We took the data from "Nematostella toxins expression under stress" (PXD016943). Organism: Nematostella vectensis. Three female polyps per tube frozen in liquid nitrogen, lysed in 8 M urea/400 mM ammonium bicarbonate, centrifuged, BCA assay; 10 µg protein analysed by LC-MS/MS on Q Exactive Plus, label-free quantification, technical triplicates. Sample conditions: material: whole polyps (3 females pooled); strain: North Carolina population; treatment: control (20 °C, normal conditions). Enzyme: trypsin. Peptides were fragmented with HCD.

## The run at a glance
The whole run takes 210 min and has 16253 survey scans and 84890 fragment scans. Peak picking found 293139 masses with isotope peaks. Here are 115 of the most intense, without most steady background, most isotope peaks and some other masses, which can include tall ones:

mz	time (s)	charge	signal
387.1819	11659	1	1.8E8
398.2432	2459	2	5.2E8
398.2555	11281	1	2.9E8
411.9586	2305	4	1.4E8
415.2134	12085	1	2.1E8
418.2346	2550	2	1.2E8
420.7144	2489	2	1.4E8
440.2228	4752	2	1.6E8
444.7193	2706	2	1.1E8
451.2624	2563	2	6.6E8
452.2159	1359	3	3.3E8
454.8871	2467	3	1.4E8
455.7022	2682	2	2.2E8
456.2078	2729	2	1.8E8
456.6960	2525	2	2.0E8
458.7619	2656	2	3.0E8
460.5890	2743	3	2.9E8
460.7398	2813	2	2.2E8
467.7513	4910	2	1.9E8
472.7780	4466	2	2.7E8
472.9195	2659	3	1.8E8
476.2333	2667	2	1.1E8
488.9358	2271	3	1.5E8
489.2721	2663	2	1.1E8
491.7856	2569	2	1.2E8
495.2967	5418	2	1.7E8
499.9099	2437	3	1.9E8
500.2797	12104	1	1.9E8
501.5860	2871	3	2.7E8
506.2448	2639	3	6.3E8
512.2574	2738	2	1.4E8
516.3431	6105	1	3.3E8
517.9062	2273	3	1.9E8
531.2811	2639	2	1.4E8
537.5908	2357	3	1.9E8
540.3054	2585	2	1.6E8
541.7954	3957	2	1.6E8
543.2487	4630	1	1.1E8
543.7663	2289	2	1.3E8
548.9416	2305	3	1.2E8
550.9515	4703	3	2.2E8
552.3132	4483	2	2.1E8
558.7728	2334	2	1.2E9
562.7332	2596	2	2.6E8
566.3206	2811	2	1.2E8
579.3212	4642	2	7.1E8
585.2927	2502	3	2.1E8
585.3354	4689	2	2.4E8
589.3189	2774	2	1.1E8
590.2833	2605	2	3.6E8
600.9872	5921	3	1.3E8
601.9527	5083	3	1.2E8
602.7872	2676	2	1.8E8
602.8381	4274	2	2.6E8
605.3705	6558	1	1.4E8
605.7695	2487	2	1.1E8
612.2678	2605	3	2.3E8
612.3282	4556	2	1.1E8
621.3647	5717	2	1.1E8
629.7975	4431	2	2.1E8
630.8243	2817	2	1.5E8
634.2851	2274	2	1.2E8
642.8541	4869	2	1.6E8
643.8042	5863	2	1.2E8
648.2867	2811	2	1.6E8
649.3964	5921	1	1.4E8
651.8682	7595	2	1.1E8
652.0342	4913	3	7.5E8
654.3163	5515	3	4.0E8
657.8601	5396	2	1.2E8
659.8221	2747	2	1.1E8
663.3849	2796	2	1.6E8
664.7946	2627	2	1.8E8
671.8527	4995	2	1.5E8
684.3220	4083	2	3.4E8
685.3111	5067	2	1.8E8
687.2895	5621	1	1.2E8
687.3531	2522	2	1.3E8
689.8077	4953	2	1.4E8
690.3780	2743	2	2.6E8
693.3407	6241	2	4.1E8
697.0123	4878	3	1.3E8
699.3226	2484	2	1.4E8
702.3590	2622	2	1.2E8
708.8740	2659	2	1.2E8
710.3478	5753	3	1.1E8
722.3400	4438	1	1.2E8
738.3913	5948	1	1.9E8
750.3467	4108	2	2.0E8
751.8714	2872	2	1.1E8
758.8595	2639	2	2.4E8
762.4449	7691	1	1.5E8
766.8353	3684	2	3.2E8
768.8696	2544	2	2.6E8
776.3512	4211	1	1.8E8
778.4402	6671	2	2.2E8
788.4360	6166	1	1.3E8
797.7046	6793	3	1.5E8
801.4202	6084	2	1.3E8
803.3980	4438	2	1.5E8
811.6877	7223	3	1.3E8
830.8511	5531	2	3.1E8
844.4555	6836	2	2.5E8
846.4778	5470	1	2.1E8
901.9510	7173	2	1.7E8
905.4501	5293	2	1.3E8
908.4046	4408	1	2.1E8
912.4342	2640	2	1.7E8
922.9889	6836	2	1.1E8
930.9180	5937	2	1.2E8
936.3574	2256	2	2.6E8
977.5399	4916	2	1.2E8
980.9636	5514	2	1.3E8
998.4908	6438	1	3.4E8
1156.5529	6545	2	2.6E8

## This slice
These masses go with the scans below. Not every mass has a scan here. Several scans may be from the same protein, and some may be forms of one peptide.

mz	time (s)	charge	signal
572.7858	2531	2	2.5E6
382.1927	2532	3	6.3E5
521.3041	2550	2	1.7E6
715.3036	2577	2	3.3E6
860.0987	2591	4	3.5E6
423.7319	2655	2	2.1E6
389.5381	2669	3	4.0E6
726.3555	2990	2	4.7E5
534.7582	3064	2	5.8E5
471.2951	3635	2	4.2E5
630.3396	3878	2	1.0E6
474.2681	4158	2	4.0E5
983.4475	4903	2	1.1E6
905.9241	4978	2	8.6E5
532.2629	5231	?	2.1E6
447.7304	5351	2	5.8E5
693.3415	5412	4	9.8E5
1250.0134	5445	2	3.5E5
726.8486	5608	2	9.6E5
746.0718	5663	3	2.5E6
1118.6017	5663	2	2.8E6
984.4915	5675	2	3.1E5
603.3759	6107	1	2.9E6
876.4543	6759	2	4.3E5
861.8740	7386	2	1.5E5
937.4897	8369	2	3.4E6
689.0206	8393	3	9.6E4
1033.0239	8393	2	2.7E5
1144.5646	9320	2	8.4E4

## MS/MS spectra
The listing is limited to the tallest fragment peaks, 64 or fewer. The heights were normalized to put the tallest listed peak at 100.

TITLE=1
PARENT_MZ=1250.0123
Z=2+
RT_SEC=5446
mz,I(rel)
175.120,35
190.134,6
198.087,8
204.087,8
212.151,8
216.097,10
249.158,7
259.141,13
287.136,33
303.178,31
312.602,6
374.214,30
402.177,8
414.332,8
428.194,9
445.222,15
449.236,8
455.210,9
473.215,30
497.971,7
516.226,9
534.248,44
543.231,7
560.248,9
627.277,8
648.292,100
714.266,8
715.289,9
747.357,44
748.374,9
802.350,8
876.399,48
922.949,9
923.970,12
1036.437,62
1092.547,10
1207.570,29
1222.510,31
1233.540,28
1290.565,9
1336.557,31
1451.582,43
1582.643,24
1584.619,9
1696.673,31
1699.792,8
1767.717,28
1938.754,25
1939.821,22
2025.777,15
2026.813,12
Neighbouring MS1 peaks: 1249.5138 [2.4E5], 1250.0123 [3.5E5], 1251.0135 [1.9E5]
Assigned peaks:
y1: 175.120
y2: 303.178
y3: 374.214
y4: 534.248
y5: 648.292
y6: 747.357
y7: 876.399
y8: 1036.437
y9: 1222.510
y10: 1336.557
y11: 1451.582
y12: 1582.643
y13: 1696.673
y14: 1767.717
y16: 1938.754
y17: 2025.777
b3: 216.097
b4: 287.136
b5: 473.215
b6: 560.248
b9: 802.350
b3-H2O: 198.087
b5-H2O: 455.210
a4: 259.141
a5: 445.222
SGAW internal: 402.177
Matches:
* ASGAWSGNANMDNWC(+57.02)EVNC(+57.02)AQR as its M+1 isotope [0.99]

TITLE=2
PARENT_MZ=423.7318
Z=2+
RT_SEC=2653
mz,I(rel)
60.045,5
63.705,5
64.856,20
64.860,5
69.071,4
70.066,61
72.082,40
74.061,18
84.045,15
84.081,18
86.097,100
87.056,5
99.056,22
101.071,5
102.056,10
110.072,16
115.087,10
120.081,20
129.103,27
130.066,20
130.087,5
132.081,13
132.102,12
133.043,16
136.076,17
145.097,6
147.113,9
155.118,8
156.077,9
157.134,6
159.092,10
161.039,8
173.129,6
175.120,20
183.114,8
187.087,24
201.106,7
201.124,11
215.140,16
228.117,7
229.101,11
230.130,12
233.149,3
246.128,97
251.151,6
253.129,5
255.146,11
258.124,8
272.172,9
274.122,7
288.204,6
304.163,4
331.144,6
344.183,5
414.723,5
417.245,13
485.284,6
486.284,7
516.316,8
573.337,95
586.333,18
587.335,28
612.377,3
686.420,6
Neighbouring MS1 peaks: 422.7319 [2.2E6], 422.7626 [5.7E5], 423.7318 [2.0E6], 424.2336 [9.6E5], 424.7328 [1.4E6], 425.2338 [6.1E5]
Assigned peaks:
y1: 175.120
y2: 304.163
y3: 417.245
y4: 516.316
y5: 573.337
y6: 686.420
b2: 274.122
b3: 331.144
a1: 133.043
a2: 246.128
prec-H2O^2: 414.723
imm V: 72.082
imm E-H2O: 84.045
imm L/I: 86.097
imm E: 102.056
Matches:
* C(+57.02)IGVIER [0.99]

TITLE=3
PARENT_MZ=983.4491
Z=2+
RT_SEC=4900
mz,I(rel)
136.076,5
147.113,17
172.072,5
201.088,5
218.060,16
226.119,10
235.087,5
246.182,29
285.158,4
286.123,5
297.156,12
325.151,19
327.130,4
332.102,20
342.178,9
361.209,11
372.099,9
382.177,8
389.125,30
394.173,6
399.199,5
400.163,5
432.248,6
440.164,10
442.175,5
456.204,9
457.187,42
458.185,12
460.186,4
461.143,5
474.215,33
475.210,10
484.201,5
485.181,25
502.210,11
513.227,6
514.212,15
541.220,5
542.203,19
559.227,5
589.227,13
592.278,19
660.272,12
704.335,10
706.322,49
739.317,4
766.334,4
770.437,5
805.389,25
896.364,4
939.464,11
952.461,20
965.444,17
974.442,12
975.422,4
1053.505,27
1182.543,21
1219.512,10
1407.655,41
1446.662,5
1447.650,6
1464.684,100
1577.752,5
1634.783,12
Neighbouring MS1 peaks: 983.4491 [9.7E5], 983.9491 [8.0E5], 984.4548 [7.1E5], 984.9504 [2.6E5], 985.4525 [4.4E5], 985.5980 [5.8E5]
Assigned peaks:
y1: 147.113
y2: 246.182
y3: 361.209
y4: 432.248
y5: 592.278
y6: 706.322
y7: 805.389
y8: 952.461
y9: 1053.505
y10: 1182.543
y12: 1407.655
y12^2: 704.335
y13: 1464.684
y14: 1577.752
y15: 1634.783
b2: 218.060
b3: 332.102
b4: 389.125
b5: 502.210
b6: 559.227
y13-H2O: 1446.662
y13-NH3: 1447.650
b4-NH3: 372.099
b5-H2O: 484.201
b5-NH3: 485.181
b6-H2O: 541.220
b6-NH3: 542.203
b8-H2O: 766.334
b9-NH3: 896.364
a5: 474.215
prec-H2O^2: 974.442
GN internal: 172.072
PQ internal: 226.119
NGL internal: 285.158
GNGL internal: 342.178
NC(+57.02)AD internal: 461.143
Matches:
* C(+57.02)GNGLGPQETFVNC(+57.02)ADVK [0.99]

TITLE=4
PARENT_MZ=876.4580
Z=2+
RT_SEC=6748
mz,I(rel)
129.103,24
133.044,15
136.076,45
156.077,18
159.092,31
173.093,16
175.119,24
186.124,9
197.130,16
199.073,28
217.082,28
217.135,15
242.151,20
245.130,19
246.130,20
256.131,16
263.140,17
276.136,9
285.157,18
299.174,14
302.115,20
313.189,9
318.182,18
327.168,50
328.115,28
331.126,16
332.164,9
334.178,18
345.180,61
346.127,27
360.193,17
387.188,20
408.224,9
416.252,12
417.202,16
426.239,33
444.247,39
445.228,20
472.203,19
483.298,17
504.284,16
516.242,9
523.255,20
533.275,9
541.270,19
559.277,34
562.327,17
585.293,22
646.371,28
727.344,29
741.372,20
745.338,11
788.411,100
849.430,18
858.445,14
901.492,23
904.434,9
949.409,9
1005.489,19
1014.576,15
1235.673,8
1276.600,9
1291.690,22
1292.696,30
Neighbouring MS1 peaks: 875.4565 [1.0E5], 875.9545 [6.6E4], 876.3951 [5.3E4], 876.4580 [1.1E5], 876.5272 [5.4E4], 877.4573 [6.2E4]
Assigned peaks:
y1: 175.119
y7: 788.411
y8: 901.492
y9: 1014.576
y12: 1291.690
b2: 217.082
b3: 346.127
b2-H2O: 199.073
b3-H2O: 328.115
TMV internal: 332.164
GYL internal: 334.178
imm Y: 136.076
y12 isotope: 1292.696
Matches:
* DTEIGGYLIPQGTMVR as its M+2 isotope [0.90]

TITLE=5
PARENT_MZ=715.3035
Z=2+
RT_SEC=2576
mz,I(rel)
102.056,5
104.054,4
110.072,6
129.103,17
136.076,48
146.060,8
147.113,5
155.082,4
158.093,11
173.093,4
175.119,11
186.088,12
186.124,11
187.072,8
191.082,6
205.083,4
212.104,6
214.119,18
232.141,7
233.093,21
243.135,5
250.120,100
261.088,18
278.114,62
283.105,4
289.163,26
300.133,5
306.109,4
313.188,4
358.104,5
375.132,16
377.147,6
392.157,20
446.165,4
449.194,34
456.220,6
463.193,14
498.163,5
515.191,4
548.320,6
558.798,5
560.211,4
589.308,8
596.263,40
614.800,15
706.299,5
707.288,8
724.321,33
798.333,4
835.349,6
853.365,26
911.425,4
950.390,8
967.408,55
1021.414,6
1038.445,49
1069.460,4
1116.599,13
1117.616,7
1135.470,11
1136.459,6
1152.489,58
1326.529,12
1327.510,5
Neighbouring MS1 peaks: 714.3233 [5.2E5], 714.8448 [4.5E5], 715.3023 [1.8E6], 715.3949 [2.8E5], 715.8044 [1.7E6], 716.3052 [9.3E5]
Assigned peaks:
y1: 175.119
y2: 232.141
y3: 289.163
y4: 449.194
y5: 596.263
y6: 724.321
y7: 853.365
y8: 967.408
y9: 1038.445
y10: 1152.489
b2: 278.114
b3: 392.157
b4: 463.193
y1-NH3: 158.093
y7-H2O: 835.349
y8-NH3: 950.390
y9-NH3: 1021.414
y10-NH3: 1135.470
b2-NH3: 261.088
b3-NH3: 375.132
b4-NH3: 446.165
b5-NH3: 560.211
a2: 250.120
prec-H2O^2: 706.299
NA internal: 186.088
NAN internal: 300.133
imm E: 102.056
imm Y: 136.076
Matches:
* NYNANEQFC(+57.02)GGR [0.99]

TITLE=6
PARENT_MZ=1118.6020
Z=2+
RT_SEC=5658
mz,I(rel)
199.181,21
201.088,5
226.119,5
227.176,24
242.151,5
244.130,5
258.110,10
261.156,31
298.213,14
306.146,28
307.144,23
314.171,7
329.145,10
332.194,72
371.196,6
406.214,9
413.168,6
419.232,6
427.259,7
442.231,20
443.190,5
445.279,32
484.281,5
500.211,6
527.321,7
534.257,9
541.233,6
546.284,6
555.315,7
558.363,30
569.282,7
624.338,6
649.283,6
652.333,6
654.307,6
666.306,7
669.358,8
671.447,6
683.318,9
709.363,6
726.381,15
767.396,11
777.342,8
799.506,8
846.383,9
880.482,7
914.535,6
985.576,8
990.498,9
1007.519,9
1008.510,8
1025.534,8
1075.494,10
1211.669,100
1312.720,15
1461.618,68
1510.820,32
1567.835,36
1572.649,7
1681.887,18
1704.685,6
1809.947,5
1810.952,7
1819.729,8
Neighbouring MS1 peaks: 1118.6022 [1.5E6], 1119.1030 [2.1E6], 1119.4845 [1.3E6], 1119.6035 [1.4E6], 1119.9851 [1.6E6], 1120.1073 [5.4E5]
Assigned peaks:
y2: 261.156
y3: 332.194
y4: 445.279
y5: 558.363
y6: 671.447
y7: 799.506
y8: 914.535
y9: 985.576
y11: 1211.669
y12: 1312.720
y14: 1510.820
y15: 1567.835
y16: 1681.887
y18: 1809.947
b2: 227.176
b3: 298.213
b4: 427.259
b5: 484.281
b6: 555.315
b7: 669.358
b8: 726.381
b11: 1025.534
y2-NH3: 244.130
b7-NH3: 652.333
b11-H2O: 1007.519
b11-NH3: 1008.510
a2: 199.181
a6: 527.321
AE internal: 201.088
QI internal: 242.151
AEG internal: 258.110
IAE internal: 314.171
AEGA internal: 329.145
IAEG internal: 371.196
PEAD internal: 413.168
y18 isotope: 1810.952
Matches:
* IIAEGANGPTTPEADQILIANK [0.99]

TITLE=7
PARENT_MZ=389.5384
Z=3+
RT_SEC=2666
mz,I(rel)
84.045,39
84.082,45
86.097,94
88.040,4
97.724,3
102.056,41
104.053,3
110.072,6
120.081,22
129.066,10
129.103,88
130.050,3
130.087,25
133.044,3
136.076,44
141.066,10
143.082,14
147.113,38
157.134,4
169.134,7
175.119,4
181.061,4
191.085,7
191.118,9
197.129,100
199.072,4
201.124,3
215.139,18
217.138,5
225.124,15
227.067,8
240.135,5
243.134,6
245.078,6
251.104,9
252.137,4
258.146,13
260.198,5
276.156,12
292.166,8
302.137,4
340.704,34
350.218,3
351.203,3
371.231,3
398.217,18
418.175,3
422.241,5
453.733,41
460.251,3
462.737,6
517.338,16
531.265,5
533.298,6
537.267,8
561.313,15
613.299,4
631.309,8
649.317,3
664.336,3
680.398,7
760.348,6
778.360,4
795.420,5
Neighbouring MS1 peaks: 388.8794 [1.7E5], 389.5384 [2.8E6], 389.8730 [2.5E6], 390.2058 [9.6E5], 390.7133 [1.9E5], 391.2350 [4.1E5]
Assigned peaks:
y1: 147.113
y2: 276.156
y4: 517.338
y5: 680.398
y5^2: 340.704
y6: 795.420
y6^2: 398.217
y7^2: 462.737
b2: 243.134
b6: 778.360
y1-H2O: 129.103
y1-NH3: 130.087
y2-H2O: 258.146
y3-H2O: 371.231
y7-H2O^2: 453.733
b2-H2O: 225.124
b6-H2O: 760.348
a1: 102.056
a2: 215.139
ED-H2O internal: 227.067
ED internal: 245.078
YK internal: 292.166
imm E-H2O: 84.045
imm K-NH3: 84.082
imm L/I: 86.097
imm D: 88.040
imm Y: 136.076
Matches:
* ELEDYKLEK [0.99]

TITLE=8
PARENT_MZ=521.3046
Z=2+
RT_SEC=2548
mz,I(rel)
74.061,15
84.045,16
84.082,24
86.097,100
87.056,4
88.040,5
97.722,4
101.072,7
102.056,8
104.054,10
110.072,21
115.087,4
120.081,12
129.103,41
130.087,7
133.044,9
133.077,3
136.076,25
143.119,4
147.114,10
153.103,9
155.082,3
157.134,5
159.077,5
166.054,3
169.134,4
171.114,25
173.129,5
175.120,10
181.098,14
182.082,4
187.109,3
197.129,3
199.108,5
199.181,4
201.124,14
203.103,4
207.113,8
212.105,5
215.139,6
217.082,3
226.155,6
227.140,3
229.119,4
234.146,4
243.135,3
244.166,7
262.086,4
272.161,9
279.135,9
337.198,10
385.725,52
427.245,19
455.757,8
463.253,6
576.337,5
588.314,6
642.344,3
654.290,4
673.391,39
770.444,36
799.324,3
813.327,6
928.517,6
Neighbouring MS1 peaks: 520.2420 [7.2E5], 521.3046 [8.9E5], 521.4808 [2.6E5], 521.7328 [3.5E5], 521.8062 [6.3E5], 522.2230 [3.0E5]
Assigned peaks:
y1: 147.114
y2: 234.146
y4: 463.253
y5: 576.337
y6: 673.391
y6^2: 337.198
y7: 770.444
y7^2: 385.725
y9: 928.517
b2: 171.114
b3: 272.161
y1-H2O: 129.103
y1-NH3: 130.087
y8-H2O^2: 427.245
y9-H2O^2: 455.757
b2-H2O: 153.103
a2: 143.119
a3: 244.166
GT internal: 159.077
TP-H2O internal: 181.098
IT-H2O internal: 197.129
TP internal: 199.108
IT internal: 215.139
imm T: 74.061
imm Q-NH3: 84.045
imm K-NH3: 84.082
imm L/I: 86.097
imm Q: 101.072
Matches:
* IGTPPITQSK [0.99]

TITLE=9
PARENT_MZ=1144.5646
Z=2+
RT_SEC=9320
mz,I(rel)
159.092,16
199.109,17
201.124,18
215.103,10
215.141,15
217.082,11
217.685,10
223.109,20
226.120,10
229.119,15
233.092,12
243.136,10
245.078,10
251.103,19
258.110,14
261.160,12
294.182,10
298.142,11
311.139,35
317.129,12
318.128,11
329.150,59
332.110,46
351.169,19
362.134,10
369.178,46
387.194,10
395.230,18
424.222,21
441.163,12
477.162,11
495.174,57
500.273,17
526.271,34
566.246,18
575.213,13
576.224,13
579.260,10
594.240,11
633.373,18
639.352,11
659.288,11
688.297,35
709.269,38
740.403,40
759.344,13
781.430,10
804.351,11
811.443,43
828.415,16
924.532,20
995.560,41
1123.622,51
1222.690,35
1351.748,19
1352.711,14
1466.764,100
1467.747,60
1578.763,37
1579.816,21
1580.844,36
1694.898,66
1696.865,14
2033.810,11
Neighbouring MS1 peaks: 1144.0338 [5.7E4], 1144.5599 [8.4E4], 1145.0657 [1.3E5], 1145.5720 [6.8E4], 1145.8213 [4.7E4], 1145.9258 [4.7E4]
Assigned peaks:
y2: 294.182
y3: 395.230
y4: 526.271
y5: 639.352
y6: 740.403
y7: 811.443
y8: 924.532
y9: 995.560
y10: 1123.622
y11: 1222.690
y12: 1351.748
y13: 1466.764
b2: 251.103
b4: 495.174
b5: 594.240
b6: 709.269
y14-H2O^2: 781.430
b2-H2O: 233.092
b3-H2O: 362.134
b4-H2O: 477.162
b5-H2O: 576.224
b7-H2O: 804.351
a2: 223.109
a5: 566.246
DI-CO internal: 201.124
DV internal: 215.103
TL internal: 215.141
SE internal: 217.082
DI internal: 229.119
ED internal: 245.078
SED internal: 332.110
Matches:
* YSEDVDIDEVQALATLMTFK [0.99]

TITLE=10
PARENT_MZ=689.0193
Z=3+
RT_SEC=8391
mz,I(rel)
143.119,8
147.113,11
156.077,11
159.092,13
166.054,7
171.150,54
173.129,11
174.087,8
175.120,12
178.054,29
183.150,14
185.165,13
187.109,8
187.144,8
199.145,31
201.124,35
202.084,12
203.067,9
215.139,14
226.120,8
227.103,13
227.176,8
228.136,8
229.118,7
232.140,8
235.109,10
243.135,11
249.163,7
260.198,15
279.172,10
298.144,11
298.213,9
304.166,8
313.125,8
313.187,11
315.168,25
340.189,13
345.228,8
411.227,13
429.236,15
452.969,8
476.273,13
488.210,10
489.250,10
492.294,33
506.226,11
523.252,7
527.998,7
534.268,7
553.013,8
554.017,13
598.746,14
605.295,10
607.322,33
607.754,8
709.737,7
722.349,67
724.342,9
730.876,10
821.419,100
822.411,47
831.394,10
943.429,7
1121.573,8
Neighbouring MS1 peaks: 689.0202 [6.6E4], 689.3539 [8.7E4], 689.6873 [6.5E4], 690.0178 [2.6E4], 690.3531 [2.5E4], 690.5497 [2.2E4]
Assigned peaks:
y1: 175.120
y2: 232.140
y3: 345.228
y4: 492.294
y5: 607.322
y5^2: 304.166
y6: 722.349
y7: 821.419
y10: 1121.573
y13^2: 730.876
b2: 199.145
b6: 605.295
b8: 831.394
a2: 171.150
APE internal: 298.144
NVV internal: 313.187
LSN internal: 315.168
PEL internal: 340.189
APEL internal: 411.227
Matches:
* VVDGYAPELSNVVDDFIGR [0.99]

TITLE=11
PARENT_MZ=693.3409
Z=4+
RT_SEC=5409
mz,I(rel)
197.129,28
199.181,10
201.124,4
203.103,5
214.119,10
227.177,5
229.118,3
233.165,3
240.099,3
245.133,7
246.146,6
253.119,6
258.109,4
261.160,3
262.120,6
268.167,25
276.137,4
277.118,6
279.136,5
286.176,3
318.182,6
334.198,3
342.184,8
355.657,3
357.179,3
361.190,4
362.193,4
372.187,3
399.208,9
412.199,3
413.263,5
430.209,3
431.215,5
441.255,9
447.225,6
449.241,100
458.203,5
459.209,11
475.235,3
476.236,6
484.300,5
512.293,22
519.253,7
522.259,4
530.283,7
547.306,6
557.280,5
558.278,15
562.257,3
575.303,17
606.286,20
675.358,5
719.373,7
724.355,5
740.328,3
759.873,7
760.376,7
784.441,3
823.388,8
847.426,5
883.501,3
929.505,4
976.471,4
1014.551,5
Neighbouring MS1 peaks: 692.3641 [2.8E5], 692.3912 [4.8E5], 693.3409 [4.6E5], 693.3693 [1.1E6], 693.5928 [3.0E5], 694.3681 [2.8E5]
Assigned peaks:
y5: 519.253
y6: 606.286
y7: 719.373
y8: 847.426
y9: 976.471
b7^2: 355.657
b8: 823.388
b8^2: 412.199
b14^2: 724.355
b15^2: 759.873
b15^2 isotope: 760.376
Matches:
* HFGGSSHIPITPSEAFQEQISGASER as its M+1 isotope [0.90]

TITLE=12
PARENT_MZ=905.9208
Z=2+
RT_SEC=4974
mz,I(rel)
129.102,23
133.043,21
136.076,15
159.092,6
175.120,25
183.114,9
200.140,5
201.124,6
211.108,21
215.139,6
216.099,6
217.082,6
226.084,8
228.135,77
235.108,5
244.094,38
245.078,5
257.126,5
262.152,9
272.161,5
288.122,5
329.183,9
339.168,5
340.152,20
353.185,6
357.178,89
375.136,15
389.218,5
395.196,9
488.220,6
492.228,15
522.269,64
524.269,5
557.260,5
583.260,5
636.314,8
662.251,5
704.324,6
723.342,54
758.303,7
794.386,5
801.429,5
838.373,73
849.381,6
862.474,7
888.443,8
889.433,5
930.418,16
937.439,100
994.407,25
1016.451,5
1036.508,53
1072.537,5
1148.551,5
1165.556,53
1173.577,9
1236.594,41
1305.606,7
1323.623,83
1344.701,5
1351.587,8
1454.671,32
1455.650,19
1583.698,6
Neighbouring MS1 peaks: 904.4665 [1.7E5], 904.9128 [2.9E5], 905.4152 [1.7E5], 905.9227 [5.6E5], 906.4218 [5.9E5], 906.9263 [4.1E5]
Assigned peaks:
y1: 175.120
y2: 262.152
y4: 522.269
y5: 636.314
y6: 723.342
y7: 838.373
y8: 937.439
y9: 1036.508
y10: 1165.556
y11: 1236.594
y12: 1323.623
y13: 1454.671
y14: 1583.698
y15^2: 849.381
b2: 228.135
b3: 357.178
b4: 488.220
y12-H2O: 1305.606
b2-NH3: 211.108
b3-H2O: 339.168
b3-NH3: 340.152
b7-NH3: 758.303
a2: 200.140
a3: 329.183
NE-CO internal: 216.099
NE-H2O internal: 226.084
NE internal: 244.094
SAE internal: 288.122
NEM internal: 375.136
imm Y: 136.076
Matches:
* LNEMSAEVVDSNPYSR [0.99]

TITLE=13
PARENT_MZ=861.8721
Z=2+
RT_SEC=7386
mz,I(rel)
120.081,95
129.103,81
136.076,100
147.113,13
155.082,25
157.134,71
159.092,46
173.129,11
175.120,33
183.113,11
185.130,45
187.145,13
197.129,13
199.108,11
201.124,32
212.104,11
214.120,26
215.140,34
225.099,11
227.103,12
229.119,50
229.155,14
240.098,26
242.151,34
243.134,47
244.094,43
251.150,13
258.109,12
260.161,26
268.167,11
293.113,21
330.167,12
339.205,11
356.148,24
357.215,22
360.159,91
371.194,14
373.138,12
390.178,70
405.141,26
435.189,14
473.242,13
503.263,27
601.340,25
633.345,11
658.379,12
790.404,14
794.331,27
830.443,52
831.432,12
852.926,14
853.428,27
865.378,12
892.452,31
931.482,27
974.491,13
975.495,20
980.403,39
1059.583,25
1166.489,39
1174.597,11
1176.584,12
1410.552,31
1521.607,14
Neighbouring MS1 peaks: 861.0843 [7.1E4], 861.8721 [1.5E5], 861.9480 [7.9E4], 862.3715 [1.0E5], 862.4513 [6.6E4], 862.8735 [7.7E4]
Assigned peaks:
y3: 390.178
y4: 503.263
y6: 794.331
y7: 865.378
y8: 980.403
y9: 1166.489
y11: 1410.552
b2: 185.130
y12-NH3: 1521.607
a2: 157.134
QDE internal: 373.138
imm F: 120.081
imm W: 159.092
Matches:
* ALQDEWDAC(+57.02)MLHSF [0.99]

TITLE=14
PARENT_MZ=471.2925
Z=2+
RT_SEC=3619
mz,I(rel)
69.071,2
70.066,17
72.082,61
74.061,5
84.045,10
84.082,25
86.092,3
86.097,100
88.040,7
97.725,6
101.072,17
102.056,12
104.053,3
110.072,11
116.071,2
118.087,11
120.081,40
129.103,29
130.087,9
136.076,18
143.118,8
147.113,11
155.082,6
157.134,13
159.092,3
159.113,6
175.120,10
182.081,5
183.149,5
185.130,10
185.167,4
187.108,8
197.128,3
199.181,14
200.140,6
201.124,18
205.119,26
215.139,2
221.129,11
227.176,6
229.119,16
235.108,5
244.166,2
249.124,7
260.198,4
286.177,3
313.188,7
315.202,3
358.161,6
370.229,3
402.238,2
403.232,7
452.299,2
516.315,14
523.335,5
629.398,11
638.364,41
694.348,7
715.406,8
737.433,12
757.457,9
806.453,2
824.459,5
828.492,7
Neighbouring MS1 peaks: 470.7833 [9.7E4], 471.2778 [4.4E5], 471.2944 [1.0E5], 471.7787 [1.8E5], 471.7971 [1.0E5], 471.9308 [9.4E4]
Assigned peaks:
y1: 175.120
y3: 403.232
y4: 516.315
y5: 629.398
y5^2: 315.202
y6: 757.457
y7: 828.492
b2: 185.130
b3: 313.188
y6-H2O^2: 370.229
a2: 157.134
imm V: 72.082
imm E-H2O: 84.045
imm L/I: 86.097
imm Q: 101.072
imm E: 102.056
Matches:
* IAQLIVER [0.90]

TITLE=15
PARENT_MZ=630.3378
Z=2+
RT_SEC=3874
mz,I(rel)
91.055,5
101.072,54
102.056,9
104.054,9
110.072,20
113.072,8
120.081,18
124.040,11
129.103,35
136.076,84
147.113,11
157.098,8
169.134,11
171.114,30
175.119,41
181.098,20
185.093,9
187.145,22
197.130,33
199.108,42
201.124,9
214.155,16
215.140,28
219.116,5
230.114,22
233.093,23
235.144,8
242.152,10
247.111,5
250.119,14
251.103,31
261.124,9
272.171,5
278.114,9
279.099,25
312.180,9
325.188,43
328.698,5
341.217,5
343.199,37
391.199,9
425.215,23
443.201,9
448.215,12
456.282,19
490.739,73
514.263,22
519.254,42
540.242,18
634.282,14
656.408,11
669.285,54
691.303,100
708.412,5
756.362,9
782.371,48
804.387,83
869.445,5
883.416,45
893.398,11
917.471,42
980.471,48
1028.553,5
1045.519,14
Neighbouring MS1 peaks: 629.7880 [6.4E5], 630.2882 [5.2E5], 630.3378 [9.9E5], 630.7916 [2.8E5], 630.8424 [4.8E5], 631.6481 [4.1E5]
Assigned peaks:
y1: 175.119
y3: 391.199
y4: 448.215
y5: 519.254
y6: 634.282
y7: 691.303
y8: 804.387
y9: 917.471
b2: 215.140
b3: 343.199
b4: 456.282
y10-H2O^2: 514.263
b2-H2O: 197.130
b3-H2O: 325.188
a2: 187.145
AGT internal: 230.114
imm Q: 101.072
Matches:
* LTQILGDAGTDR [0.99]

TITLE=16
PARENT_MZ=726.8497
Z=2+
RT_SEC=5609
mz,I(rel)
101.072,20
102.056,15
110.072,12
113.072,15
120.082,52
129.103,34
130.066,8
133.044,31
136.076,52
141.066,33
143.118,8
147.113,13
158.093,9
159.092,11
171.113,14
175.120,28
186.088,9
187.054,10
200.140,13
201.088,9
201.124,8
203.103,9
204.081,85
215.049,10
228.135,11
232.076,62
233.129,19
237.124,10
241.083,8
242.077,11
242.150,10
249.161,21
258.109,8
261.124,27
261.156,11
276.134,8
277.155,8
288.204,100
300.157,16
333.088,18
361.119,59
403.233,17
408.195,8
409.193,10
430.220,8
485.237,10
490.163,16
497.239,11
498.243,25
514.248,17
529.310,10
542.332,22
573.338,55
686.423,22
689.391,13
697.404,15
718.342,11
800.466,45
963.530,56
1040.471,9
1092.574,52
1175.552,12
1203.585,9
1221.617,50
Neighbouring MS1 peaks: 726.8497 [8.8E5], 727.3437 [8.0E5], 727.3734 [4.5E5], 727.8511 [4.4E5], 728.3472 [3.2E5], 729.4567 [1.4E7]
Assigned peaks:
y1: 175.120
y2: 288.204
y3: 403.233
y5: 573.338
y6: 686.423
y7: 800.466
y8: 963.530
y9: 1092.574
y10: 1221.617
b2: 232.076
b3: 361.119
b4: 490.163
y1-NH3: 158.093
a1: 133.044
a2: 204.081
LG-CO internal: 143.118
LG internal: 171.113
NL-CO internal: 200.140
AE internal: 201.088
NL internal: 228.135
imm E: 102.056
imm Y: 136.076
Matches:
* C(+57.02)AEEYNLGLDIR [0.99]

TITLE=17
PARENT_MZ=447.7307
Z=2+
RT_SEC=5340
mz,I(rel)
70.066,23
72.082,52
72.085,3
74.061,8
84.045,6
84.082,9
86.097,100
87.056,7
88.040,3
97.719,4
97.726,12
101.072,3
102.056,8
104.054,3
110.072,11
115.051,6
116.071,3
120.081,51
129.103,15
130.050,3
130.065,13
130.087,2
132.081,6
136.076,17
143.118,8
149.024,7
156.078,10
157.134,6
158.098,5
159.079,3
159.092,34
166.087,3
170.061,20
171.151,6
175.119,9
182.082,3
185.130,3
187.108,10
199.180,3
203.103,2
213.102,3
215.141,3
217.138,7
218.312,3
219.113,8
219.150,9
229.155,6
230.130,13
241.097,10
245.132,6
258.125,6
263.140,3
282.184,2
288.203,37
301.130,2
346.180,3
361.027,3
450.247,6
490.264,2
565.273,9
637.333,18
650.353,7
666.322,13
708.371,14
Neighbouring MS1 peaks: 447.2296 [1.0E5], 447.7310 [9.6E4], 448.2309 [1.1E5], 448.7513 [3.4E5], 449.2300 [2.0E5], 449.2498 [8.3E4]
Assigned peaks:
y1: 175.119
y2: 288.203
y4: 490.264
y5: 637.333
y6: 708.371
b2: 258.125
a2: 230.130
AF internal: 219.113
imm L/I: 86.097
imm D: 88.040
imm F: 120.081
imm W: 159.092
Matches:
* WAFSDIR [0.95]

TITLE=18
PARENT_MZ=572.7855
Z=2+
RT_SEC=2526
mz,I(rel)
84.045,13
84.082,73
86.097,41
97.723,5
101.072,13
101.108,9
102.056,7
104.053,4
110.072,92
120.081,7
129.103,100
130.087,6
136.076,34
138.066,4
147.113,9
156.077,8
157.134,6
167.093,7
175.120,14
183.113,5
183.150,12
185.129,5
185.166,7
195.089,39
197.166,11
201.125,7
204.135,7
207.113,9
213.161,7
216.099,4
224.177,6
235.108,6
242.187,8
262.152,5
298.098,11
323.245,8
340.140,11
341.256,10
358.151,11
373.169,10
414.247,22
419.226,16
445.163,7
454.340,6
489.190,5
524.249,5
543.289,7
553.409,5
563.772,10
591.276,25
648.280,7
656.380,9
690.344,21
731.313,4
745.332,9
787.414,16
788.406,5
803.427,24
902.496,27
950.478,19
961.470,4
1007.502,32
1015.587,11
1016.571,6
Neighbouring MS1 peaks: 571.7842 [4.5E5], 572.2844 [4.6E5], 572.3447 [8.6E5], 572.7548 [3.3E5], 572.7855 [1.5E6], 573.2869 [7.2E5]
Assigned peaks:
y1: 175.120
y4: 414.247
y5: 543.289
y6: 656.380
y7: 787.414
y8: 950.478
y9: 1007.502
b2: 195.089
b3: 358.151
b4: 489.190
b6: 731.313
b3-H2O: 340.140
a2: 167.093
prec-H2O^2: 563.772
imm E-H2O: 84.045
imm L/I: 86.097
imm E: 102.056
imm M: 104.053
imm H: 110.072
imm Y: 136.076
Matches:
* HGYMIEPAAR [0.99]

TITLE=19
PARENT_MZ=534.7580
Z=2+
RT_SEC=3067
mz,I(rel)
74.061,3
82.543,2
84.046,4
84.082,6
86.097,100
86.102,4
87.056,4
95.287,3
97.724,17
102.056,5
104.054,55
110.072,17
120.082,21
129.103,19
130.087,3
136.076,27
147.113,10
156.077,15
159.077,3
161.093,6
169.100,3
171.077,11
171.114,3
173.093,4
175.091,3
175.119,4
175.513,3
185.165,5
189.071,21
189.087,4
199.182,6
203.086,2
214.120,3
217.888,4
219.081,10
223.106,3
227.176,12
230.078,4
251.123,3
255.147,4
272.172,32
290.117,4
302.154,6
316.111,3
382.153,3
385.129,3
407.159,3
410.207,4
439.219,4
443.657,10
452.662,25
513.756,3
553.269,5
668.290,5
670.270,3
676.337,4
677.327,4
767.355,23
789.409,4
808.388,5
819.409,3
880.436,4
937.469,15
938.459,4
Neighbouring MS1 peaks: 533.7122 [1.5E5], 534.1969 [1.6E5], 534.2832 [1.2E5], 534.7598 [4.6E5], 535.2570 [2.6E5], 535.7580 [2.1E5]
Assigned peaks:
y1: 147.113
y3: 439.219
y4: 553.269
y5: 668.290
y6: 767.355
y7: 880.436
y8: 937.469
b2: 189.071
b3: 302.154
y1-H2O: 129.103
y1-NH3: 130.087
GI internal: 171.114
DN internal: 230.078
NYE internal: 407.159
imm E-H2O: 84.046
imm K-NH3: 84.082
imm L/I: 86.097
imm N: 87.056
imm E: 102.056
imm M: 104.054
imm Y: 136.076
Matches:
* MGIVDNYEK [0.99]

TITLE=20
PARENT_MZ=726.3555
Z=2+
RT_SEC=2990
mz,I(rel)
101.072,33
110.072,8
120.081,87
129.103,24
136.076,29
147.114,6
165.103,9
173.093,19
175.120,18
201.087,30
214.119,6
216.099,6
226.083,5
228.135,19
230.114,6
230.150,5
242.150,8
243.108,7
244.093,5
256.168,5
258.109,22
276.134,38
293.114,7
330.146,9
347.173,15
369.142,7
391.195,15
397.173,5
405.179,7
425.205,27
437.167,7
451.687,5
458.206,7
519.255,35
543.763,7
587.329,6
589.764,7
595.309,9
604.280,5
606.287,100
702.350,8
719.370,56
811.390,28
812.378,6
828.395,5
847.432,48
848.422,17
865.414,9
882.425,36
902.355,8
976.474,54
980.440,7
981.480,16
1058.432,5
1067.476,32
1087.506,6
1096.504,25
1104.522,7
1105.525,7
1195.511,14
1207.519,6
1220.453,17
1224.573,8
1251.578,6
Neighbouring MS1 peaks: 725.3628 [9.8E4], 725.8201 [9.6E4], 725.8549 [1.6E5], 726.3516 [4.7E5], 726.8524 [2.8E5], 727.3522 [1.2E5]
Assigned peaks:
y1: 175.120
y3: 391.195
y5: 519.255
y6: 606.287
y7: 719.370
y8: 847.432
y9: 976.474
y10: 1104.522
b2: 201.087
y7-NH3: 702.350
y10-NH3: 1087.506
y10-H2O^2: 543.763
b3-H2O: 330.146
b4-H2O: 458.206
b7-H2O: 828.395
a2: 173.093
SGA internal: 216.099
QE-CO internal: 230.114
QI internal: 242.150
QE internal: 258.109
FQ internal: 276.134
AFQ internal: 347.173
FQE internal: 405.179
imm Q: 101.072
imm F: 120.081
y10 isotope: 1105.525
Matches:
* EAFQEQISGASER [0.90]

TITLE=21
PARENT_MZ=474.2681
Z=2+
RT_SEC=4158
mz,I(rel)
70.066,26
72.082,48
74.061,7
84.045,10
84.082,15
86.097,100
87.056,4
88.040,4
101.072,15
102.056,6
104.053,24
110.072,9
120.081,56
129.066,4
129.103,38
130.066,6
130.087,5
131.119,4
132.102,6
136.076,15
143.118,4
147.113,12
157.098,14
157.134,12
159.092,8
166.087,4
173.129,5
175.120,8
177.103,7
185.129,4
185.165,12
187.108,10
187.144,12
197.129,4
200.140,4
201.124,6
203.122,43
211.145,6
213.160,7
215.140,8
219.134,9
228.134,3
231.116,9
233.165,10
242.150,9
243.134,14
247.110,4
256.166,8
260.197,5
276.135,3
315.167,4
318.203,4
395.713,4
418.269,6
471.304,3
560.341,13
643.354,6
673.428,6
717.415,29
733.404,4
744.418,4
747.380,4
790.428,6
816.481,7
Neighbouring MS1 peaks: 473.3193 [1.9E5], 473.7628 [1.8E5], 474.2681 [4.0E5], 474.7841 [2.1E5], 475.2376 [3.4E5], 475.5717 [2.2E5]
Assigned peaks:
y1: 147.113
y2: 260.197
y4: 418.269
y7: 717.415
y8: 816.481
b2: 231.116
y1-H2O: 129.103
y1-NH3: 130.087
y4-NH3^2: 201.124
a2: 203.122
imm V: 72.082
imm T: 74.061
imm E-H2O: 84.045
imm K-NH3: 84.082
imm L/I: 86.097
imm E: 102.056
imm M: 104.053
Matches:
* MVGLETGLK [0.70]
* something unlisted [0.30]

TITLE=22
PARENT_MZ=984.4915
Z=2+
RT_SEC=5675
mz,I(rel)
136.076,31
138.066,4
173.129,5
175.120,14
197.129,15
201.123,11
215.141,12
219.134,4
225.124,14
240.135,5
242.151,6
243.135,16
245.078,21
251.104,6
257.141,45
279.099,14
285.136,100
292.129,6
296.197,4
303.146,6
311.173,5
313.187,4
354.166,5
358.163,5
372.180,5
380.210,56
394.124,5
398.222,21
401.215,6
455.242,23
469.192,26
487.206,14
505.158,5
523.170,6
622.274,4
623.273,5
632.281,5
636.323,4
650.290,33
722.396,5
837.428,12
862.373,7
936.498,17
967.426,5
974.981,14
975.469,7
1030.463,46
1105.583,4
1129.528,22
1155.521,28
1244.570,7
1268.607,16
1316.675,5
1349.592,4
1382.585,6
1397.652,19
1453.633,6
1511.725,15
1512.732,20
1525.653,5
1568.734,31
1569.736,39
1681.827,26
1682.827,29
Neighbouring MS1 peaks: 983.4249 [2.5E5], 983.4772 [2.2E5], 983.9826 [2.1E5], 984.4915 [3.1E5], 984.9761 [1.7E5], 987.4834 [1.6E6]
Assigned peaks:
y1: 175.120
y6: 650.290
y8: 862.373
y10: 1030.463
y11: 1129.528
y12: 1244.570
y15: 1511.725
y16: 1568.734
y17: 1681.827
b2: 285.136
b3: 398.222
b4: 455.242
b7: 722.396
b8: 837.428
b9: 936.498
b13: 1316.675
y6-H2O: 632.281
y14-NH3: 1397.652
b3-H2O: 380.210
a2: 257.141
prec-NH3^2: 974.981
VP internal: 197.129
y15 isotope: 1512.732
y16 isotope: 1569.736
y17 isotope: 1682.827
Matches:
* HFIGPGLDVPAPDMGTGER as its M+2 isotope [0.99]

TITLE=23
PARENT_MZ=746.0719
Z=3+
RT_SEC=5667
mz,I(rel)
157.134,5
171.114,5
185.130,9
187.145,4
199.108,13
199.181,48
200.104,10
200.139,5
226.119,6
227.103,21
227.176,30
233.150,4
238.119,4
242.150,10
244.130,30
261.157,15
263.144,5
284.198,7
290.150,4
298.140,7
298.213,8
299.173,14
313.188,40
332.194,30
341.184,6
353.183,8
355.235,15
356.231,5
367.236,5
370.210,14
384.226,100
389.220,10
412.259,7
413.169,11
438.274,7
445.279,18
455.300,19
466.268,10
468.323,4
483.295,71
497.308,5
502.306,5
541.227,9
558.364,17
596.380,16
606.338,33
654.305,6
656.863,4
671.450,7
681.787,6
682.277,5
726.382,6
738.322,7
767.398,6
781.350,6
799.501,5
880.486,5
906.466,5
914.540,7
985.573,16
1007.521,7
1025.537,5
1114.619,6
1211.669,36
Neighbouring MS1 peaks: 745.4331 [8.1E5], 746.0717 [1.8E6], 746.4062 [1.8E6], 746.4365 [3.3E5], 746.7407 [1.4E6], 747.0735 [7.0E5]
The same neutral mass as scan 6, at another charge and at about the same time. Shared peaks include that scan's y3, y4, y5, y6, y7, y8, y9 and y11.
Assigned peaks:
y2: 261.157
y3: 332.194
y4: 445.279
y5: 558.364
y6: 671.450
y7: 799.501
y8: 914.540
y9: 985.573
y10: 1114.619
y11: 1211.669
y11^2: 606.338
y12^2: 656.863
b2: 227.176
b3: 298.213
b8: 726.382
b11: 1025.537
y2-NH3: 244.130
b5-H2O: 466.268
b10-H2O: 906.466
b11-H2O: 1007.521
a2: 199.181
PEA internal: 298.140
IAN internal: 299.173
QIL internal: 355.235
LIAN internal: 412.259
PEAD internal: 413.169
QILI internal: 468.323
PEADQ internal: 541.227
Matches:
* IIAEGANGPTTPEADQILIANK [0.99]

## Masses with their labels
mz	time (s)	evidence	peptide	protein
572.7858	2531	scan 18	HGYMIEPAAR	Chitin-binding type-4 domain-containing protein (A7SSA4)
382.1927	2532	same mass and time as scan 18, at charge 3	HGYMIEPAAR	Chitin-binding type-4 domain-containing protein (A7SSA4)
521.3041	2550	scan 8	IGTPPITQSK	Chitin-binding type-4 domain-containing protein (A7SSA4)
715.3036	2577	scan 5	NYNANEQFC(+57.02)GGR	Chitin-binding type-4 domain-containing protein (A7SSA4)
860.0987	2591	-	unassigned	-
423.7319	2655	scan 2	C(+57.02)IGVIER	Glutamate dehydrogenase (A7S6F3)
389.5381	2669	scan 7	ELEDYKLEK	Glutamate dehydrogenase (A7S6F3)
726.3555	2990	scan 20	EAFQEQISGASER	Glutamate dehydrogenase (A7S6F3)
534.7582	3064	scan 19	MGIVDNYEK	Ubiquitin-like modifier-activating enzyme 5 (A7SGA5)
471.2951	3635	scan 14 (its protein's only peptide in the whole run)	IAQLIVER	Deoxyuridine 5'-triphosphate nucleotidohydrolase (A7RPL3) (rests on one peptide)
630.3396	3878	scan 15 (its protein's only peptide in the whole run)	LTQILGDAGTDR	RNA helicase (A7RNU5) (rests on one peptide)
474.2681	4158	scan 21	MVGLETGLK (uncertain)	Glutamate dehydrogenase (A7S6F3), if the peptide is right
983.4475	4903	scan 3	C(+57.02)GNGLGPQETFVNC(+57.02)ADVK	Chitin-binding type-4 domain-containing protein (A7SSA4)
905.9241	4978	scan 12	LNEMSAEVVDSNPYSR	Ubiquitin-like modifier-activating enzyme 5 (A7SGA5)
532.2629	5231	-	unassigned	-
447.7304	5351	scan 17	WAFSDIR	Pre-mRNA-processing factor 19 (A7RLW2)
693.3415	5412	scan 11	HFGGSSHIPITPSEAFQEQISGASER as its M+1 isotope	Glutamate dehydrogenase (A7S6F3)
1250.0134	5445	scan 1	ASGAWSGNANMDNWC(+57.02)EVNC(+57.02)AQR as its M+1 isotope	Chitin-binding type-4 domain-containing protein (A7SSA4)
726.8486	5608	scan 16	C(+57.02)AEEYNLGLDIR	Glutamate dehydrogenase (A7S6F3)
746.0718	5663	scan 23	IIAEGANGPTTPEADQILIANK	Glutamate dehydrogenase (A7S6F3)
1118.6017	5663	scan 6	IIAEGANGPTTPEADQILIANK	Glutamate dehydrogenase (A7S6F3)
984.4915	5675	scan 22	HFIGPGLDVPAPDMGTGER as its M+2 isotope	Glutamate dehydrogenase (A7S6F3)
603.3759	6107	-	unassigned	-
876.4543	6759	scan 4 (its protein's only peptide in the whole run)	DTEIGGYLIPQGTMVR as its M+2 isotope	Cholesterol side-chain cleavage enzyme, mitochondrial (A7T0U6) (rests on one peptide)
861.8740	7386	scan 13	ALQDEWDAC(+57.02)MLHSF	Pre-mRNA-processing factor 19 (A7RLW2)
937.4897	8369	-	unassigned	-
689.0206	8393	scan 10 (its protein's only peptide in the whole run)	VVDGYAPELSNVVDDFIGR	Cholesterol side-chain cleavage enzyme, mitochondrial (A7T0U6) (rests on one peptide)
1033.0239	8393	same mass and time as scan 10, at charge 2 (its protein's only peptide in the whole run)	VVDGYAPELSNVVDDFIGR	Cholesterol side-chain cleavage enzyme, mitochondrial (A7T0U6) (rests on one peptide)
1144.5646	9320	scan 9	YSEDVDIDEVQALATLMTFK	Glutamate dehydrogenase (A7S6F3)

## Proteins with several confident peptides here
- Scans 1, 3, 5, 8 and 18: 5 peptides of Chitin-binding type-4 domain-containing protein (NEMVEDRAFT_v1g216683, A7SSA4). These scans cover residues 22-31, 45-56, 122-131, 189-206 and 264-285 of its 295 residues.
- Scans 2, 6, 7, 9, 11, 16, 20, 22 and 23: 8 peptides of Glutamate dehydrogenase (NEMVEDRAFT_v1g243194, A7S6F3). These scans cover residues 135-154, 196-214, 310-316, 330-338, 383-404, 460-485 and 506-517 of its 540 residues. Scan 21 may belong here too.
- Scans 4 and 10: 2 peptides of Cholesterol side-chain cleavage enzyme, mitochondrial (NEMVEDRAFT_v1g176042, A7T0U6). These scans cover residues 91-109 and 330-345 of its 445 residues.
- Scans 12 and 19: 2 peptides of Ubiquitin-like modifier-activating enzyme 5 (NEMVEDRAFT_v1g189522, A7SGA5). These scans cover residues 33-48 and 55-63 of its 264 residues.
- Scans 13 and 17: 2 peptides of Pre-mRNA-processing factor 19 (NEMVEDRAFT_v1g199033, A7RLW2). These scans cover residues 77-90 and 333-339 of its 508 residues.